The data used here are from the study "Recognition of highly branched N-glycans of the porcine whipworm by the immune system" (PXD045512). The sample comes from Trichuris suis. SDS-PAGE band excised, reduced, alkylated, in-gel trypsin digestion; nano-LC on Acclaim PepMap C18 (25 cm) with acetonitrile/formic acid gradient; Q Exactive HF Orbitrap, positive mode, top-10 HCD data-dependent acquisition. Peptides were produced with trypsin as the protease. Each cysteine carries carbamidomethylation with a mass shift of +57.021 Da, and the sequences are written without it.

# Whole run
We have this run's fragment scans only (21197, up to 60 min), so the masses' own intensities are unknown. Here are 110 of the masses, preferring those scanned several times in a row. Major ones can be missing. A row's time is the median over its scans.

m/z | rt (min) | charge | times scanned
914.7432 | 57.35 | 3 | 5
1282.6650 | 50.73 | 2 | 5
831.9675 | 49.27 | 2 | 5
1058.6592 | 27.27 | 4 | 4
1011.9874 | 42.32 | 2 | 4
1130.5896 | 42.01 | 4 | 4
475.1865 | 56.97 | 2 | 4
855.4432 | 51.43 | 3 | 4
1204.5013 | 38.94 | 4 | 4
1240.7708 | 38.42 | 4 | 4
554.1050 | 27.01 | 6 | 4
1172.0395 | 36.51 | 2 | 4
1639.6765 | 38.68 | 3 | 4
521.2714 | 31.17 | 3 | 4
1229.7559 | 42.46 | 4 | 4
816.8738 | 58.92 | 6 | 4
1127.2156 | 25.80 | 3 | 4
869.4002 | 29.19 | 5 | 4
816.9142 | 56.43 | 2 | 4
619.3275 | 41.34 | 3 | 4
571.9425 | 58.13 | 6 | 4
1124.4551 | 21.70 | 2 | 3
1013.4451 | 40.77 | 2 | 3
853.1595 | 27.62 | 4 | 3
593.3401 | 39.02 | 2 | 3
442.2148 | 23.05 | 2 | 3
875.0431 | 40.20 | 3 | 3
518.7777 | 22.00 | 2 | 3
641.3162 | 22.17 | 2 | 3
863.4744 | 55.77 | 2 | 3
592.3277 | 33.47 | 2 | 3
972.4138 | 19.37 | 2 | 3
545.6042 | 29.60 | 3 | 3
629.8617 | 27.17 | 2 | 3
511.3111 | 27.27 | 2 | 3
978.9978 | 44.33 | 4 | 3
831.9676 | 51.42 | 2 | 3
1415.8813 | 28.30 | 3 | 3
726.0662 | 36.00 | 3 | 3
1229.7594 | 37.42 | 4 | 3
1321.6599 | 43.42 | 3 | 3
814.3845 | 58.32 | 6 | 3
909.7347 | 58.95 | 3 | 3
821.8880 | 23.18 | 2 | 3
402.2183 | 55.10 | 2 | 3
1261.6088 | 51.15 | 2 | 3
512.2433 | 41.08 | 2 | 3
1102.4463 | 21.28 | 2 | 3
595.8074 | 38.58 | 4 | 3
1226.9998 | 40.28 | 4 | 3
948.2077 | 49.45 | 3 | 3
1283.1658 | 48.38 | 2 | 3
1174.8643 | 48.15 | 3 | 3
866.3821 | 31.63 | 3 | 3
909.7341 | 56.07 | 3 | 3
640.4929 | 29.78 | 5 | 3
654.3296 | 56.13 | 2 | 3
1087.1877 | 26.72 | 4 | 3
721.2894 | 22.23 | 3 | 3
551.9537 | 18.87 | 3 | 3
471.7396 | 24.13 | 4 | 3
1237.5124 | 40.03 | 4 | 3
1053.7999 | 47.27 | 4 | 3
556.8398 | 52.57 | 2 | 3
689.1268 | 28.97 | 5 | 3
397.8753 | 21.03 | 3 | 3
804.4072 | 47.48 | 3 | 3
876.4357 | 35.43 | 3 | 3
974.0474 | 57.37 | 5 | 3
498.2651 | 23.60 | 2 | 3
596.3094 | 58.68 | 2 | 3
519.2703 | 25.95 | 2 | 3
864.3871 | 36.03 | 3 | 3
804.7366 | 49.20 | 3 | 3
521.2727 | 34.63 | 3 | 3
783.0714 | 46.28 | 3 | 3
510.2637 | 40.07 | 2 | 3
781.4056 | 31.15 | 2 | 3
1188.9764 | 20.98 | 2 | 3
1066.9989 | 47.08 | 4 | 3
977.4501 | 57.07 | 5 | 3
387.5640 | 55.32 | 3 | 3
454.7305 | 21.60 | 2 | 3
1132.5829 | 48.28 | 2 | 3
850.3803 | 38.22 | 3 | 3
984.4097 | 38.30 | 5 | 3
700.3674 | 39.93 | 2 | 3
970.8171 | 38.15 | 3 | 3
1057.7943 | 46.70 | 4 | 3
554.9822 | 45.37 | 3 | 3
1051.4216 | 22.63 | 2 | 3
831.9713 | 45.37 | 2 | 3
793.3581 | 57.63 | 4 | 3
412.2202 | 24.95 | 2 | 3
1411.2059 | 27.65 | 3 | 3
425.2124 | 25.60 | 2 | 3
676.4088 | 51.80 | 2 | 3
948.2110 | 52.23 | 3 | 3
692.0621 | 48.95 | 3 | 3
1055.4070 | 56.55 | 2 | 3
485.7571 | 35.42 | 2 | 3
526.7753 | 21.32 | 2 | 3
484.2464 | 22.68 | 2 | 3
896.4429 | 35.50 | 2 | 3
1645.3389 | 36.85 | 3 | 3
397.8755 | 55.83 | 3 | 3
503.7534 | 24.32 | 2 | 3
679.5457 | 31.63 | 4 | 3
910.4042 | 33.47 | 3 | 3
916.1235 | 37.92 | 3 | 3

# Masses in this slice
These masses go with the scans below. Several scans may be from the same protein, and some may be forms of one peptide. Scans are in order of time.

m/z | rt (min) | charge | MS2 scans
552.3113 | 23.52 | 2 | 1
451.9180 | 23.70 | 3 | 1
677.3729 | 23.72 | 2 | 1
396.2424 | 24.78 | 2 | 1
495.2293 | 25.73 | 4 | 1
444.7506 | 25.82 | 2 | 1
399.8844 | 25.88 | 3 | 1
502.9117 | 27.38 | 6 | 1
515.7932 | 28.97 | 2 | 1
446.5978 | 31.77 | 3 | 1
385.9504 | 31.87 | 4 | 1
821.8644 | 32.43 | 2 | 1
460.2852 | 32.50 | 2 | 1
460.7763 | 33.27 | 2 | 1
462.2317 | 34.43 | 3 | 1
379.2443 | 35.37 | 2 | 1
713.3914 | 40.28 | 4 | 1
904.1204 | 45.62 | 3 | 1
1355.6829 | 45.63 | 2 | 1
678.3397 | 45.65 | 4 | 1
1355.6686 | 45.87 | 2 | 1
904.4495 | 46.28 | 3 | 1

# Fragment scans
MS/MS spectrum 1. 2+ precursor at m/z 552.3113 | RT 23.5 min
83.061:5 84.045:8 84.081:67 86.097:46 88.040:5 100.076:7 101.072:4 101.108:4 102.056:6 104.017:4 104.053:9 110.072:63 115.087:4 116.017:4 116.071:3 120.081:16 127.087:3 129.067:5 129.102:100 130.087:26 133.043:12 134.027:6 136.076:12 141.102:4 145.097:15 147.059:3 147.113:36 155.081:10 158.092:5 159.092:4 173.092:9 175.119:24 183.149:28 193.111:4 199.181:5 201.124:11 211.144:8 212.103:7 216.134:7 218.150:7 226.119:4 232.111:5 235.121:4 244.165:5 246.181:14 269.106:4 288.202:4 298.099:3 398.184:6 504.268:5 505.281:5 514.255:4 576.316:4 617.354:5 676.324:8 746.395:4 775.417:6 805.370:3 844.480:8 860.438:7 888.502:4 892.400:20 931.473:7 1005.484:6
Candidate: no reliable match

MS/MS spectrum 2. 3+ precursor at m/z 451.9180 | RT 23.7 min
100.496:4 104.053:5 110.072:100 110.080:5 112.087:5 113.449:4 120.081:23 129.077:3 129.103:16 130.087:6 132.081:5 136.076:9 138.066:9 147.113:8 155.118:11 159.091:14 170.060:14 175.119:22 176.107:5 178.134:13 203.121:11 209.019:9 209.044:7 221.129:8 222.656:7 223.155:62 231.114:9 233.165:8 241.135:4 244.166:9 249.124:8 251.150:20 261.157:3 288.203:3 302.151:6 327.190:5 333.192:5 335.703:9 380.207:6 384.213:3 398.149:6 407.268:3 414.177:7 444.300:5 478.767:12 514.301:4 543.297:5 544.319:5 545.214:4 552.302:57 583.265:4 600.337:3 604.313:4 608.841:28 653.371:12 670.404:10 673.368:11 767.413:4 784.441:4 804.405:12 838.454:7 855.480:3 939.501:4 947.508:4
Candidate: HIFTANPELRR
Probability: 99%
What each peak is:
175.12: y1
444.30: y3
222.66: y3++
670.40: y5
335.70: y5++
784.44: y6
855.48: y7
478.77: y8++
552.30: y9++
608.84: y10++
251.15: b2
653.37: y5-NH3
327.19: y5-NH3++
767.41: y6-NH3
384.21: y6-NH3++
838.45: y7-NH3
939.50: y8-NH3
543.30: y9-H2O++
600.34: y10-NH3++
380.21: b3-H2O
241.14: b4-H2O++
223.16: a2
221.13: FT-CO internal
231.11: FT-H2O internal
233.17: IF-CO internal
249.12: FT internal
261.16: IF internal
110.07: immonium H
112.09: immonium R-NH3
120.08: immonium F

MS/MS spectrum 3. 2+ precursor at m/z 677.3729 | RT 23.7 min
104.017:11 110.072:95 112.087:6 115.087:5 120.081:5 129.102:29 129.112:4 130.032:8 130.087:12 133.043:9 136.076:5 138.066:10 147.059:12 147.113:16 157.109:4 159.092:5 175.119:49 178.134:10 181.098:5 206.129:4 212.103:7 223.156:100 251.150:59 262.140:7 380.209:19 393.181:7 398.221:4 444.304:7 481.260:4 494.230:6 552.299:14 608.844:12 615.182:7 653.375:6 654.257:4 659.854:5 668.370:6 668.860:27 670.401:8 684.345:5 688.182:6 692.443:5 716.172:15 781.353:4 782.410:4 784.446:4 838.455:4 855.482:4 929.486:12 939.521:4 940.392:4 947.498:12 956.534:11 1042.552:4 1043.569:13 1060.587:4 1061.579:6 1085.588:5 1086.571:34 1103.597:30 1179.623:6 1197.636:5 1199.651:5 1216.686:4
Same neutral mass as scan 2, in a different charge state and at about the same time. Shared peaks include scan 2's b2, y1, y3, y5, y6, y7, y9++ and y10++.
Candidate: HIFTANPELRR
Probability: 99%
What each peak is:
175.12: y1
444.30: y3
670.40: y5
784.45: y6
855.48: y7
956.53: y8
1103.60: y9
552.30: y9++
1216.69: y10
608.84: y10++
251.15: b2
398.22: b3
684.35: b6
1179.62: b10
157.11: y1-H2O
653.38: y5-NH3
838.46: y7-NH3
1085.59: y9-H2O
1086.57: y9-NH3
1199.65: y10-NH3
380.21: b3-H2O
481.26: b4-H2O
223.16: a2
668.37: precursor-H2O++
668.86: precursor-NH3++
212.10: NP internal
110.07: immonium H
112.09: immonium R-NH3
120.08: immonium F
129.11: immonium R

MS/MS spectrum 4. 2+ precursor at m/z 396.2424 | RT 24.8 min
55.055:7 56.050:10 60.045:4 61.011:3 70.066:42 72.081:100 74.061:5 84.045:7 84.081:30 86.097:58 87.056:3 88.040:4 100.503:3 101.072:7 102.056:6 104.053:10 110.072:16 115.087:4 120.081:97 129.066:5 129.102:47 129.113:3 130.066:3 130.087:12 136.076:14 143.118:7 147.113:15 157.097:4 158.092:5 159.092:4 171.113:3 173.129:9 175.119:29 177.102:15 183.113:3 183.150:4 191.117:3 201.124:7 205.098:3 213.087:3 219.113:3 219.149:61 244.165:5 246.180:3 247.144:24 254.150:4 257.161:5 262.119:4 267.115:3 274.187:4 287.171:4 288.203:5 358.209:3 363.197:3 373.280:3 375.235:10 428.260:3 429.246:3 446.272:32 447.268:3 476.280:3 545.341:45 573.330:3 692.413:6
Candidate: VFVATVR
Probability: 99%
What each peak is:
175.12: y1
274.19: y2
375.24: y3
446.27: y4
545.34: y5
692.41: y6
247.14: b2
158.09: y1-NH3
257.16: y2-NH3
358.21: y3-NH3
428.26: y4-H2O
429.25: y4-NH3
219.15: a2
143.12: VA-CO internal
171.11: VA internal
173.13: TV-CO internal
183.11: TV-H2O internal
201.12: TV internal
72.08: immonium V
74.06: immonium T
120.08: immonium F
129.11: immonium R

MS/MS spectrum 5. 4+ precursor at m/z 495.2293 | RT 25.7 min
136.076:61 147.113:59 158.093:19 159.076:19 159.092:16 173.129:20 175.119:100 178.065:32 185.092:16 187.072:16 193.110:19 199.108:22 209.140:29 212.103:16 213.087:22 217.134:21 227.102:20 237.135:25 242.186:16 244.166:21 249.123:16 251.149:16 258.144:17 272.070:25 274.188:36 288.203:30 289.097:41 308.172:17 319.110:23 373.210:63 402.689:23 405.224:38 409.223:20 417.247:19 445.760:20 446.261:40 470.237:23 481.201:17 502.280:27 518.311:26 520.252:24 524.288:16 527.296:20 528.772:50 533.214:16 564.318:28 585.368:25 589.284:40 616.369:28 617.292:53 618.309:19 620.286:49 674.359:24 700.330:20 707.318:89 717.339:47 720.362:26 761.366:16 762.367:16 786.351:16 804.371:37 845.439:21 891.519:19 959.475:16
Candidate: none found

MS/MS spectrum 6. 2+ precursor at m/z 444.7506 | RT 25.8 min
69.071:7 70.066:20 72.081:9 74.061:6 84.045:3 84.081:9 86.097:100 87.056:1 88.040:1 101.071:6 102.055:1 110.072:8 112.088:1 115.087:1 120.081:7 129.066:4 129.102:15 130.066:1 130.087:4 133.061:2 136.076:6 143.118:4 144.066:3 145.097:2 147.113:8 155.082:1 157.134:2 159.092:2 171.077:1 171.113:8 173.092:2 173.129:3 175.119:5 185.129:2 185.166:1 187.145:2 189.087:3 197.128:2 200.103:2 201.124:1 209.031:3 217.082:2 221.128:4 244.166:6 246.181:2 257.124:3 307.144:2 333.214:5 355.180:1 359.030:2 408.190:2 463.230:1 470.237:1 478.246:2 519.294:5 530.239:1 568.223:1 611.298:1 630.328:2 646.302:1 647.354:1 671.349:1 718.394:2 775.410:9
Candidate: IGAQWSVK
Probability: 99%
What each peak is:
147.11: y1
246.18: y2
333.21: y3
519.29: y4
647.35: y5
718.39: y6
775.41: y7
171.11: b2
129.10: y1-H2O
130.09: y1-NH3
630.33: y5-NH3
143.12: a2
129.07: GA internal
200.10: AQ internal
257.12: GAQ internal
72.08: immonium V
84.05: immonium Q-NH3
84.08: immonium K-NH3
86.10: immonium L/I
101.07: immonium Q
159.09: immonium W

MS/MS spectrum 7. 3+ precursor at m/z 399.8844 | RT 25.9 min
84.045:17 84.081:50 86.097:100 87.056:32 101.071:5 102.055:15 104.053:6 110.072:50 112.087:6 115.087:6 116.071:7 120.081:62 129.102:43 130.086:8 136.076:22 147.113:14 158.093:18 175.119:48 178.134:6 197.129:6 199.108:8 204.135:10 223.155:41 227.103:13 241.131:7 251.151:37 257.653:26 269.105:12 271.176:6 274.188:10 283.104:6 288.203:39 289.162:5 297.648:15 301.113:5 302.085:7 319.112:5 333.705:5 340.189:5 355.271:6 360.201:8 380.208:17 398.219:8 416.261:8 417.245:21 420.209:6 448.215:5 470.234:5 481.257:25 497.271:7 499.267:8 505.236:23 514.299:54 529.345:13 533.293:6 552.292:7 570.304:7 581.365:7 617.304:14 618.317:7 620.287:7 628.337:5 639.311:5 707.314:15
Compared with scan 3, the neutral mass is about 156.10 Da lighter. Recurring here: that scan's b2, b3 and y1. Shifted by that mass: scan 3's y3 to 288.20 (y2 here), y5 to 514.30 (y4 here), y6 to 628.34 (y5 here).
Candidate: HIFTANPELR
Probability: 99%
What each peak is:
175.12: y1
288.20: y2
417.25: y3
514.30: y4
257.65: y4++
628.34: y5
251.15: b2
398.22: b3
499.27: b4
570.30: b5
158.09: y1-NH3
271.18: y2-NH3
497.27: y4-NH3
380.21: b3-H2O
481.26: b4-H2O
241.13: b4-H2O++
552.29: b5-H2O
223.16: a2
199.11: PE-CO internal
227.10: PE internal
340.19: PEL internal
84.05: immonium E-H2O
86.10: immonium L/I
87.06: immonium N
102.06: immonium E
110.07: immonium H
112.09: immonium R-NH3
120.08: immonium F

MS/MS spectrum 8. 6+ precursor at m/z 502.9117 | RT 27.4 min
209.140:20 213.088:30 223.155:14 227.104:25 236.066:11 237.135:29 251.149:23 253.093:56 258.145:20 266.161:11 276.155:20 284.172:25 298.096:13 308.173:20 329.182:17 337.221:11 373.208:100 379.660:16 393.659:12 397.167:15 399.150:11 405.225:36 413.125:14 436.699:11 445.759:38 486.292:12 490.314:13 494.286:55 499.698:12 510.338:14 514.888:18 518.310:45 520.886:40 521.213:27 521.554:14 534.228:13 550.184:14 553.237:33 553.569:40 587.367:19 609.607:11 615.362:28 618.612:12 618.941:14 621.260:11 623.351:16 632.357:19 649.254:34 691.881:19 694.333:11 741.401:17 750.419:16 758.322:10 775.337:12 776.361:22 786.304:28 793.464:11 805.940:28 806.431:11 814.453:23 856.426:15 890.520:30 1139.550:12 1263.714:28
Candidate: unassigned

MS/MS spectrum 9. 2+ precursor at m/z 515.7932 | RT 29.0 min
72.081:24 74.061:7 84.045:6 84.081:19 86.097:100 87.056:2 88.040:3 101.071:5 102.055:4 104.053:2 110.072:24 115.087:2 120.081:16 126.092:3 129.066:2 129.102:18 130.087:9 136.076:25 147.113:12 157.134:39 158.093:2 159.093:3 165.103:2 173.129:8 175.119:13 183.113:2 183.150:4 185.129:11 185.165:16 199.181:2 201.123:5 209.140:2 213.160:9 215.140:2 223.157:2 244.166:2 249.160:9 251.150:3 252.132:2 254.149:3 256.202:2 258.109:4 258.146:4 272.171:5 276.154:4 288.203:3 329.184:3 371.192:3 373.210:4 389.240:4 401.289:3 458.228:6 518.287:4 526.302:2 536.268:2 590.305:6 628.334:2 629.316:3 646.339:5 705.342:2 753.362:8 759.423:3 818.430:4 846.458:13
Candidate: ALSLQEIEK
Probability: 99%
What each peak is:
147.11: y1
276.15: y2
389.24: y3
518.29: y4
646.34: y5
759.42: y6
846.46: y7
185.13: b2
129.10: y1-H2O
130.09: y1-NH3
258.15: y2-H2O
628.33: y5-H2O
629.32: y5-NH3
254.15: b3-H2O
157.13: a2
244.17: a3
173.13: LS-CO internal
183.11: LS-H2O internal
201.12: LS internal
258.11: QE internal
329.18: SLQ internal
371.19: LQE internal
458.23: SLQE internal
84.05: immonium E-H2O
84.08: immonium K-NH3
86.10: immonium L/I
101.07: immonium Q
102.06: immonium E

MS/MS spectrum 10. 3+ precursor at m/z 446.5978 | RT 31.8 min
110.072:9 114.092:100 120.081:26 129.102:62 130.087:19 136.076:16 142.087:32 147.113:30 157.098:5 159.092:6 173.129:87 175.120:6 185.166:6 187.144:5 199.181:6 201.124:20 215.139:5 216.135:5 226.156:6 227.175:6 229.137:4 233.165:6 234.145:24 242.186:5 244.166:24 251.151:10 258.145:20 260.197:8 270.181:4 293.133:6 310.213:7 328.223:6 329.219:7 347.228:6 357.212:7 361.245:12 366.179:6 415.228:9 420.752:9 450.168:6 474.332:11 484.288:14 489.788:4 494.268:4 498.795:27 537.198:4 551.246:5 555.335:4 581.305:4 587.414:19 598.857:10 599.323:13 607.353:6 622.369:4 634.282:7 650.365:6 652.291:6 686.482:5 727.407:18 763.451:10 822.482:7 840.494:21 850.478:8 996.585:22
Candidate: (+42.01)-VSIGVLKDHLSK
Probability: 99%
What each peak is:
147.11: y1
234.15: y2
347.23: y3
484.29: y4
727.41: y6
840.49: y7
420.75: y7++
996.59: y9
498.80: y9++
555.34: y10++
598.86: y11++
142.09: b1
129.10: y1-H2O
130.09: y1-NH3
216.14: y2-H2O
329.22: y3-H2O
581.31: y5-H2O
822.48: y7-H2O
489.79: y9-H2O++
114.09: a1
201.12: a2
157.10: GV internal
242.19: LK internal
251.15: HL internal
258.15: SIG internal
270.18: IGV internal
357.21: LKD internal
366.18: DHL internal
110.07: immonium H

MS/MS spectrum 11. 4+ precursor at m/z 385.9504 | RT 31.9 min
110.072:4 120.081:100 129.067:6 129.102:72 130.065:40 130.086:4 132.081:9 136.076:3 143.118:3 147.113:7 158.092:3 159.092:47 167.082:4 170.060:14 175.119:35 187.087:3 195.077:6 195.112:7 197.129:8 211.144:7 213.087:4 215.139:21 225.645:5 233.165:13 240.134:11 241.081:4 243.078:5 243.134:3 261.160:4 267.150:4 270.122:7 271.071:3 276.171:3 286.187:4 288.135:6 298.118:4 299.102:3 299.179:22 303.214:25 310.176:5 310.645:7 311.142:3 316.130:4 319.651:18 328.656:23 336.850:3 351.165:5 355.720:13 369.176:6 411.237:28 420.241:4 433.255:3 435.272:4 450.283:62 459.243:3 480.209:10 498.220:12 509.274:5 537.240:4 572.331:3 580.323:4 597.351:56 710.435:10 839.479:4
Candidate: EEKEWELFFKR
Probability: 99%
What each peak is:
175.12: y1
303.21: y2
450.28: y3
225.65: y3++
597.35: y4
299.18: y4++
710.44: y5
355.72: y5++
839.48: y6
420.24: y6++
158.09: y1-NH3
286.19: y2-NH3
433.26: y3-NH3
580.32: y4-NH3
411.24: y6-H2O++
241.08: b2-H2O
369.18: b3-H2O
498.22: b4-H2O
215.14: EL-CO internal
233.17: LF-CO internal
243.13: EL internal
261.16: LF internal
276.17: FK internal
288.14: EW-CO internal
298.12: EW-H2O internal
316.13: EW internal
120.08: immonium F
159.09: immonium W

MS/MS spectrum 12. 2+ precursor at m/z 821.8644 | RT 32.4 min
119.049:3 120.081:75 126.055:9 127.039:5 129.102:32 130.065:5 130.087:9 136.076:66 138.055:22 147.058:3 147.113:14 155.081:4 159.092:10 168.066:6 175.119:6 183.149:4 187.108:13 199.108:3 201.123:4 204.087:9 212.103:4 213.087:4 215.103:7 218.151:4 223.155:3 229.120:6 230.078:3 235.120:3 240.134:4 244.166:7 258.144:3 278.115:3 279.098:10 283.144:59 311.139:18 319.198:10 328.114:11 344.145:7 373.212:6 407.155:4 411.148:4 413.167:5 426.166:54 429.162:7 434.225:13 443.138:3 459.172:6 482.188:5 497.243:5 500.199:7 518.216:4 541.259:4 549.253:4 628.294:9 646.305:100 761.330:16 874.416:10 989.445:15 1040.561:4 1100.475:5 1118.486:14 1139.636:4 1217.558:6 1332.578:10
Candidate: FYDVEDIDPDDTAK
Probability: 90%
What each peak is:
147.11: y1
218.15: y2
319.20: y3
434.23: y4
549.25: y5
646.31: y6
761.33: y7
874.42: y8
989.45: y9
1118.49: y10
1217.56: y11
1332.58: y12
311.14: b2
426.17: b3
129.10: y1-H2O
130.09: y1-NH3
201.12: y2-NH3
628.29: y6-H2O
1100.48: y10-H2O
283.14: a2
187.11: DV-CO internal
213.09: DP internal
215.10: DV internal
229.12: VE internal
279.10: YD internal
328.11: DPD internal
344.15: DVE internal
429.16: PDDT internal
443.14: DPDD internal
459.17: DVED internal
500.20: PDDTA internal
120.08: immonium F
136.08: immonium Y

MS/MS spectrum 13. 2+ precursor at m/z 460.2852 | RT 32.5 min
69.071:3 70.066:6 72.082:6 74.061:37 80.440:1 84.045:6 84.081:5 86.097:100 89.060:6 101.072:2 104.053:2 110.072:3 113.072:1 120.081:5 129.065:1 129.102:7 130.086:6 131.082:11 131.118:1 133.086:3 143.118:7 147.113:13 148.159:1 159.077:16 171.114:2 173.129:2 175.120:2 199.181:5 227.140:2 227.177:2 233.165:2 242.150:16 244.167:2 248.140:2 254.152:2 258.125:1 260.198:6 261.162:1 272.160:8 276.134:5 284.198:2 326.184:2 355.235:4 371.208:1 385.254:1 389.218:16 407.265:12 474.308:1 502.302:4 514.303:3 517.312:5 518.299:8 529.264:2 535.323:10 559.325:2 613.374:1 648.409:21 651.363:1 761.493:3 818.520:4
Candidate: TGIIQFIK
Probability: 99%
What each peak is:
147.11: y1
260.20: y2
407.27: y3
535.32: y4
648.41: y5
761.49: y6
818.52: y7
159.08: b2
272.16: b3
129.10: y1-H2O
130.09: y1-NH3
517.31: y4-H2O
518.30: y4-NH3
254.15: b3-H2O
74.06: a1
131.08: a2
244.17: a3
143.12: GI-CO internal
171.11: GI internal
199.18: II-CO internal
227.18: II internal
233.17: FI-CO internal
242.15: IQ internal
248.14: QF-CO internal
261.16: FI internal
276.13: QF internal
284.20: GII internal
355.24: IIQ internal
389.22: IQF internal
502.30: IIQF internal
84.05: immonium Q-NH3
84.08: immonium K-NH3
86.10: immonium L/I
101.07: immonium Q
120.08: immonium F

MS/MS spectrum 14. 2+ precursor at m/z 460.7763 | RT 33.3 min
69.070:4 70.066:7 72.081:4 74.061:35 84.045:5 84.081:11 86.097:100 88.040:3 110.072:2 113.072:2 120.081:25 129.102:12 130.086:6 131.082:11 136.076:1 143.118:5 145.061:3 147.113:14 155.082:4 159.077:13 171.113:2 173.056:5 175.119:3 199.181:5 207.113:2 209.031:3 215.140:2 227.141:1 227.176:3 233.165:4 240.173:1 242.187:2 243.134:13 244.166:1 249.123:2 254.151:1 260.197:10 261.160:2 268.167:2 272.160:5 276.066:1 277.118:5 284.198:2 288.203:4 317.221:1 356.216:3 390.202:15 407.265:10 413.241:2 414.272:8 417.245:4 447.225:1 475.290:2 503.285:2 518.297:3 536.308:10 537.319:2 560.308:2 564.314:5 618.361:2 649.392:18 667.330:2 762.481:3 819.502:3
Relative to scan 13, this peptide measures about 0.98 Da heavier. Shared peaks include scan 13's b2, b3, y1, y2 and y3. Shifted by that mass: that scan's y4 to 536.31, y5 to 649.39, y6 to 762.48, y7 to 819.50.
Candidate: TGIIQ(+0.98)FIK
Probability: 99%
What each peak is:
147.11: y1
260.20: y2
407.27: y3
536.31: y4
649.39: y5
762.48: y6
819.50: y7
159.08: b2
272.16: b3
129.10: y1-H2O
130.09: y1-NH3
242.19: y2-H2O
518.30: y4-H2O
254.15: b3-H2O
74.06: a1
131.08: a2
244.17: a3
143.12: GI-CO internal
171.11: GI internal
199.18: II-CO internal
215.14: IQ(+0.98)-CO internal
227.18: II internal
233.17: FI-CO internal
243.13: IQ(+0.98) internal
249.12: Q(+0.98)F-CO internal
261.16: FI internal
277.12: Q(+0.98)F internal
284.20: GII internal
356.22: IIQ(+0.98) internal
390.20: IQ(+0.98)F internal
413.24: GIIQ(+0.98) internal
503.29: IIQ(+0.98)F internal
84.08: immonium K-NH3
86.10: immonium L/I
120.08: immonium F

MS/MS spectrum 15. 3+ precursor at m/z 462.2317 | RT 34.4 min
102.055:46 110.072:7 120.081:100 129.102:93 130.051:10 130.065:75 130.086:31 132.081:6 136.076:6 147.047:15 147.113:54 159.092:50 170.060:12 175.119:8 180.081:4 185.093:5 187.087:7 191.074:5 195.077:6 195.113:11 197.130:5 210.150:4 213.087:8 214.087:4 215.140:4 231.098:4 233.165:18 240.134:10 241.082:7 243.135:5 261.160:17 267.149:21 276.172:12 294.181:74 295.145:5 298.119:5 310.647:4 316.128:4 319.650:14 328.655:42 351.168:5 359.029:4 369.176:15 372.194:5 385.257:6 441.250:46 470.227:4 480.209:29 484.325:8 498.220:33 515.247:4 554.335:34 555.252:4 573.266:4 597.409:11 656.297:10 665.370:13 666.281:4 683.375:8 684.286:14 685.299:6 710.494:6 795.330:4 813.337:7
Compared with scan 11, the neutral mass is about 156.10 Da lighter. Shifted by that mass: scan 11's y2 to 147.11 (y1 here), y3 to 294.18 (y2 here), y4 to 441.25 (y3 here), y5 to 554.34 (y4 here), y6 to 683.38 (y5 here).
Candidate: EEKEWELFFK
Probability: 99%
What each peak is:
147.11: y1
294.18: y2
441.25: y3
554.34: y4
683.38: y5
129.10: y1-H2O
130.09: y1-NH3
276.17: y2-H2O
665.37: y5-H2O
241.08: b2-H2O
369.18: b3-H2O
185.09: b3-H2O++
498.22: b4-H2O
813.34: b6-H2O
102.06: a1
231.10: a2
215.14: EL-CO internal
233.17: LF-CO internal
243.14: EL internal
261.16: LF internal
267.15: FF-CO internal
295.15: FF internal
298.12: EW-H2O internal
316.13: EW internal
573.27: EKEW internal
120.08: immonium F
159.09: immonium W

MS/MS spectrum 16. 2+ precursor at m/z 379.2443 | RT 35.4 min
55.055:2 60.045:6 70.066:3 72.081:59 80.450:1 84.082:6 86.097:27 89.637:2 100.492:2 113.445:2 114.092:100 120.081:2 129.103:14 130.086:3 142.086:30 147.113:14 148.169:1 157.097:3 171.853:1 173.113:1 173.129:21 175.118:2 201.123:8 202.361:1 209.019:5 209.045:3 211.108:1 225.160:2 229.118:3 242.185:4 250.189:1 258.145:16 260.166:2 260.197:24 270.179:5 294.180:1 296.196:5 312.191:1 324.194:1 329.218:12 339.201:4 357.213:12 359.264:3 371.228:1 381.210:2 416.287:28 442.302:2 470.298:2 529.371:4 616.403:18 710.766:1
Against scan 10, the neutral mass is about 580.30 Da lighter. Recurring here: that scan's b1 and y1. Shifted by that mass: scan 10's y7 to 260.20 (y2 here), y9 to 416.29 (y4 here).
Candidate: (+42.01)-VSIGVLK
Probability: 99%
What each peak is:
147.11: y1
260.20: y2
359.26: y3
416.29: y4
529.37: y5
616.40: y6
142.09: b1
229.12: b2
129.10: y1-H2O
130.09: y1-NH3
242.19: y2-H2O
211.11: b2-H2O
324.19: b3-H2O
381.21: b4-H2O
114.09: a1
201.12: a2
157.10: GV internal
258.15: SIG internal
270.18: IGV internal
357.21: SIGV internal
60.05: immonium S
72.08: immonium V
84.08: immonium K-NH3
86.10: immonium L/I

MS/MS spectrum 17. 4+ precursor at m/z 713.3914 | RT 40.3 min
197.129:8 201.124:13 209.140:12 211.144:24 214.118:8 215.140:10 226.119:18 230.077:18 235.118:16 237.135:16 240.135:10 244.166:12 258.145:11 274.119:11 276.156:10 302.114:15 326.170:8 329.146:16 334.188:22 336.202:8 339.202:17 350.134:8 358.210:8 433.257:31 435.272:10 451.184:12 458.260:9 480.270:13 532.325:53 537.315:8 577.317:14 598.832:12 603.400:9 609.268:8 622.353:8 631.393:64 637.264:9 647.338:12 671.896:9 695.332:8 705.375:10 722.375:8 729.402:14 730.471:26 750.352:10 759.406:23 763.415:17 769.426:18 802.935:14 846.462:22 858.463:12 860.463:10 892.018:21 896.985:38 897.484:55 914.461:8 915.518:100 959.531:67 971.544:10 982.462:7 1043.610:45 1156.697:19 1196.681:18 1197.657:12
Candidate: VPHVVVVNDVTSFDWLKPLQSTLEK
Probability: 99%
What each peak is:
276.16: y2
577.32: y5
705.38: y6
915.52: y8
458.26: y8++
1043.61: y9
1156.70: y10
671.90: y11++
729.40: y12++
802.94: y13++
846.46: y14++
896.99: y15++
197.13: b2
334.19: b3
433.26: b4
532.33: b5
631.39: b6
730.47: b7
959.53: b9
480.27: b9++
258.15: y2-H2O
237.14: y4-NH3++
603.40: a6
201.12: VT internal
211.14: PL internal
214.12: VN internal
215.14: TL internal
230.08: ND internal
235.12: PH internal
274.12: DW-CO internal
302.11: DW internal
329.15: VND internal
336.20: HVV internal
339.20: PLQ internal
350.13: SFD internal
435.27: HVVV internal
451.18: TSFD internal
897.48: y15++ isotope

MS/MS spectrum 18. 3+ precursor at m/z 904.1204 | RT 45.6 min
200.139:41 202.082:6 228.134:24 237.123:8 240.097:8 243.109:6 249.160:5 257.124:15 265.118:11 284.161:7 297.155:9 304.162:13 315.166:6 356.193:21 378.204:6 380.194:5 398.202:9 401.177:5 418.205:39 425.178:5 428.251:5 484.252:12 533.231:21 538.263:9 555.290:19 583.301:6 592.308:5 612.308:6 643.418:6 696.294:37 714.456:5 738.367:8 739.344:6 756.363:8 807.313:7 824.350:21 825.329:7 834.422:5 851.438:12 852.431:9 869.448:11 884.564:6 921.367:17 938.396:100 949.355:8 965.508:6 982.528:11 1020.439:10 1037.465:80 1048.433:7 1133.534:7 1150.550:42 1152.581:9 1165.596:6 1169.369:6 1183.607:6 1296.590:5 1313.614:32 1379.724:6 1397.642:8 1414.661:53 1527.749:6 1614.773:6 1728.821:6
Candidate: NIQQAGGSLLNSITYLVNQYDNER
Probability: 99%
What each peak is:
304.16: y2
418.21: y3
533.23: y4
696.29: y5
824.35: y6
938.40: y7
1037.47: y8
1150.55: y9
1313.61: y10
1414.66: y11
1527.75: y12
1614.77: y13
1728.82: y14
228.13: b2
356.19: b3
484.25: b4
555.29: b5
612.31: b6
756.36: b8
869.45: b9
982.53: b10
1183.61: b12
401.18: y3-NH3
921.37: y7-NH3
1020.44: y8-NH3
1296.59: y10-NH3
1397.64: y11-NH3
538.26: b5-NH3
739.34: b8-NH3
851.44: b9-H2O
965.51: b10-NH3
1165.60: b12-H2O
1379.72: b14-H2O
200.14: a2
202.08: NS internal
237.12: TY-CO internal
243.11: NQ internal
257.12: QQ internal
265.12: TY internal
297.16: LNS-H2O internal
315.17: LNS internal
378.20: ITY internal
428.25: SLLN internal

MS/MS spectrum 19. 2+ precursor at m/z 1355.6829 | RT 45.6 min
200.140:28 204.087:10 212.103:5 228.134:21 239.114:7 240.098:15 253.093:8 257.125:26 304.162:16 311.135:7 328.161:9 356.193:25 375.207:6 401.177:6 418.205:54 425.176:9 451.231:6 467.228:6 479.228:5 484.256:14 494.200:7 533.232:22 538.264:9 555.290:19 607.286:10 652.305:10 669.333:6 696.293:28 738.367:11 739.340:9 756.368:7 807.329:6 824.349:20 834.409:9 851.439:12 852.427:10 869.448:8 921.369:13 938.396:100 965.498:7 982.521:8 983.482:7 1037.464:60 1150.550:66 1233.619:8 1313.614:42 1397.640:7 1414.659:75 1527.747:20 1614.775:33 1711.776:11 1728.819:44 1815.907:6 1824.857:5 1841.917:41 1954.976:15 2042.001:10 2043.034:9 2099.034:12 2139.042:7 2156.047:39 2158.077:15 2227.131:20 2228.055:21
Same neutral mass as scan 18, in a different charge state and at about the same time. The peaks in common include that scan's y7, y8, y9, y10, y11, y12, y13 and y14.
Candidate: NIQQAGGSLLNSITYLVNQYDNER
Probability: 90%
What each peak is:
304.16: y2
418.21: y3
533.23: y4
696.29: y5
824.35: y6
938.40: y7
1037.46: y8
1150.55: y9
1313.61: y10
1414.66: y11
1527.75: y12
1614.78: y13
1728.82: y14
1841.92: y15
1954.98: y16
2042.00: y17
2099.03: y18
2156.05: y19
228.13: b2
356.19: b3
484.26: b4
555.29: b5
669.33: b7
756.37: b8
869.45: b9
982.52: b10
401.18: y3-NH3
807.33: y6-NH3
921.37: y7-NH3
1397.64: y11-NH3
1711.78: y14-NH3
1824.86: y15-NH3
2139.04: y19-NH3
467.23: b4-NH3
538.26: b5-NH3
652.31: b7-NH3
739.34: b8-NH3
851.44: b9-H2O
852.43: b9-NH3
965.50: b10-NH3
200.14: a2
257.13: QQ internal
328.16: QQA internal

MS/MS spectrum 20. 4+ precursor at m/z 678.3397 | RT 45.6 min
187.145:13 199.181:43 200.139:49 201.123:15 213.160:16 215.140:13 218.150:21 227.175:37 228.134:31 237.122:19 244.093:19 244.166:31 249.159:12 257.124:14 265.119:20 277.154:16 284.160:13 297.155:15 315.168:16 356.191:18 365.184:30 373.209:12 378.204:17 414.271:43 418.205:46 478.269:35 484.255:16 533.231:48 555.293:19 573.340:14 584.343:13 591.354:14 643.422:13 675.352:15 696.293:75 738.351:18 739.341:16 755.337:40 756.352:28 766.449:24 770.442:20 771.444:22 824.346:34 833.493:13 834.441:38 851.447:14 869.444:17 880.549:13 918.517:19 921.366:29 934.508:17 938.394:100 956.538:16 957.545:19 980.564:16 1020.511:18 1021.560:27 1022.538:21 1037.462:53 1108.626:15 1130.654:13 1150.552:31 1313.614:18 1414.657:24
The same neutral mass as scan 18, in a different charge state and at about the same time. The peaks in common include scan 18's y4, y5, y6, y7, y8, y9, y10 and y11.
Candidate: NIQQAGGSLLNSITYLVNQYDNER
Probability: 99%
What each peak is:
418.21: y3
533.23: y4
696.29: y5
824.35: y6
938.39: y7
1037.46: y8
1150.55: y9
1313.61: y10
1414.66: y11
228.13: b2
356.19: b3
484.26: b4
555.29: b5
756.35: b8
869.44: b9
921.37: y7-NH3
738.35: b8-H2O
739.34: b8-NH3
851.45: b9-H2O
200.14: a2
187.15: IT-CO internal
199.18: LL-CO internal
201.12: SL internal
213.16: LV internal
215.14: IT internal
227.18: LL internal
237.12: TY-CO internal
244.09: NE internal
249.16: YL-CO internal
257.12: QQ internal
265.12: TY internal
277.15: YL internal
297.16: LNS-H2O internal
315.17: LNS internal
378.20: ITY internal

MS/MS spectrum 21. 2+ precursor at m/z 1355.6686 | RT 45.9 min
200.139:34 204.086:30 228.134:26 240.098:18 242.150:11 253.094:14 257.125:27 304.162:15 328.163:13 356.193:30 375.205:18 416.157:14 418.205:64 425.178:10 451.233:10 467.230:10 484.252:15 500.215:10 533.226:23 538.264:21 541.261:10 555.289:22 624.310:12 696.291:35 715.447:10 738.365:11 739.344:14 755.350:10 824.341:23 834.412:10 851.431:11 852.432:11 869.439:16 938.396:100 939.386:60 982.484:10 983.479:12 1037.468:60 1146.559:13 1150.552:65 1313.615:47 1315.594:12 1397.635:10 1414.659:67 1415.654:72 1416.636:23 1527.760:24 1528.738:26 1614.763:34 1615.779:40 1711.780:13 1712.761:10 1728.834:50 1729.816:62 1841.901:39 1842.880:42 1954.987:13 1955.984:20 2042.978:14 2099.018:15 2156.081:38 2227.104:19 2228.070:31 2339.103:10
Same neutral mass as scan 20, in a different charge state and at about the same time. The peaks in common include scan 20's y3, y4, y5, y7, y8, y9, y10 and y11.
Candidate: NIQQAGGSLLNSITYLVNQYDNER
Probability: 90%
What each peak is:
304.16: y2
418.21: y3
533.23: y4
696.29: y5
938.40: y7
1037.47: y8
1150.55: y9
1313.62: y10
1414.66: y11
1527.76: y12
1614.76: y13
1728.83: y14
1841.90: y15
1954.99: y16
2099.02: y18
2156.08: y19
2227.10: y20
228.13: b2
356.19: b3
484.25: b4
555.29: b5
869.44: b9
1397.64: y11-NH3
1711.78: y14-NH3
467.23: b4-NH3
538.26: b5-NH3
739.34: b8-NH3
851.43: b9-H2O
852.43: b9-NH3
200.14: a2
242.15: IQ internal
257.13: QQ internal
328.16: QQA internal
1415.65: y11 isotope
1615.78: y13 isotope
1955.98: y16 isotope

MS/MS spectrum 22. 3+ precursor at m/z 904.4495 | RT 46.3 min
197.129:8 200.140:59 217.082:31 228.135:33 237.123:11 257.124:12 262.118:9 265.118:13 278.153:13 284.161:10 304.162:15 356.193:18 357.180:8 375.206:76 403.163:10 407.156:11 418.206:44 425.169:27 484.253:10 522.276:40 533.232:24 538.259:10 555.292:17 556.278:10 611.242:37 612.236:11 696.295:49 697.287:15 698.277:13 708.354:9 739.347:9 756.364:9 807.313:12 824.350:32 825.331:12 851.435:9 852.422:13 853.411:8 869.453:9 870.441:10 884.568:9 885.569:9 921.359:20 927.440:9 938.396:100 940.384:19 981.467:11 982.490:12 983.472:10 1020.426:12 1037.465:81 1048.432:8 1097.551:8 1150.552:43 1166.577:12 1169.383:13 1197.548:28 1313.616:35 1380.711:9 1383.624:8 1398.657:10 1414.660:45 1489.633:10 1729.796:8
Compared with scan 19, this peptide measures about 0.98 Da heavier. Recurring here: that scan's y4, y5, y6, y7, y8, y9, y10 and y11. Moved by the same mass: that scan's y14 to 1729.80.
Candidate: NIQQAGGSLLN(+0.98)SITYLVNQYDNER
Probability: 85%
What each peak is:
304.16: y2
418.21: y3
533.23: y4
696.30: y5
824.35: y6
938.40: y7
1037.47: y8
1150.55: y9
1313.62: y10
1414.66: y11
1729.80: y14
228.14: b2
356.19: b3
484.25: b4
555.29: b5
756.36: b8
869.45: b9
1097.55: b11
538.26: b5-NH3
851.44: b9-H2O
852.42: b9-NH3
1166.58: b12-H2O
1380.71: b14-H2O
200.14: a2
237.12: TY-CO internal
257.12: QQ internal
265.12: TY internal
407.16: QYD internal

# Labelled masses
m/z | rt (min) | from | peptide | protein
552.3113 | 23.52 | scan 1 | no label | -
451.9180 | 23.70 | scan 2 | HIFTANPELRR | Globin domain-containing protein (A0A085N7E6)
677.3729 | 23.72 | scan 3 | HIFTANPELRR | Globin domain-containing protein (A0A085N7E6)
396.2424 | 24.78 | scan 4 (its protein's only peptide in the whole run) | VFVATVR | non-specific serine/threonine protein kinase (A0A085NMD9) (rests on one peptide)
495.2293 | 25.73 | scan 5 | no label | -
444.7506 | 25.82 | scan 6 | IGAQWSVK | Globin domain-containing protein (A0A085N7E6)
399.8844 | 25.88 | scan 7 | HIFTANPELR | Globin domain-containing protein (A0A085N7E6)
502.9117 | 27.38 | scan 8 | no label | -
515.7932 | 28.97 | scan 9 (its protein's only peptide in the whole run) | ALSLQEIEK | Proteasome subunit alpha type (A0A085NEP0) (rests on one peptide)
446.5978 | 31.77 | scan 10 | (+42.01)-VSIGVLKDHLSK | Globin domain-containing protein (A0A085N7E6)
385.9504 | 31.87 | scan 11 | EEKEWELFFKR | Globin domain-containing protein (A0A085N7E6)
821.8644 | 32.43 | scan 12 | FYDVEDIDPDDTAK | Globin domain-containing protein (A0A085N7E6)
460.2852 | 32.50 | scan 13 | TGIIQFIK | Globin domain-containing protein (A0A085N7E6)
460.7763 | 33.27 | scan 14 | TGIIQ(+0.98)FIK | Globin domain-containing protein (A0A085N7E6)
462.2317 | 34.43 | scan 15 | EEKEWELFFK | Globin domain-containing protein (A0A085N7E6)
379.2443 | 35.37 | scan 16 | (+42.01)-VSIGVLK | Globin domain-containing protein (A0A085N7E6)
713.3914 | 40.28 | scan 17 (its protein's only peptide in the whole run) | VPHVVVVNDVTSFDWLKPLQSTLEK | Fatty acid synthase (A0A085NPY7) (rests on one peptide)
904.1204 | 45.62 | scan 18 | NIQQAGGSLLNSITYLVNQYDNER | Globin domain-containing protein (A0A085N7E6)
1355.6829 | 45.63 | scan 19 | NIQQAGGSLLNSITYLVNQYDNER | Globin domain-containing protein (A0A085N7E6)
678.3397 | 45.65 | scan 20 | NIQQAGGSLLNSITYLVNQYDNER | Globin domain-containing protein (A0A085N7E6)
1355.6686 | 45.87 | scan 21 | NIQQAGGSLLNSITYLVNQYDNER | Globin domain-containing protein (A0A085N7E6)
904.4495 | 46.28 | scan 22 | NIQQAGGSLLN(+0.98)SITYLVNQYDNER | Globin domain-containing protein (A0A085N7E6)

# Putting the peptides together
- Scans 2, 3, 6, 7, 10, 11, 12, 13, 14, 15, 16, 18, 19, 20, 21 and 22: 10 peptides of Globin domain-containing protein (M513_08748, A0A085N7E6). These scans cover residues 2-13, 27-51, 54-77, 105-112 and 115-133 of its 144 residues.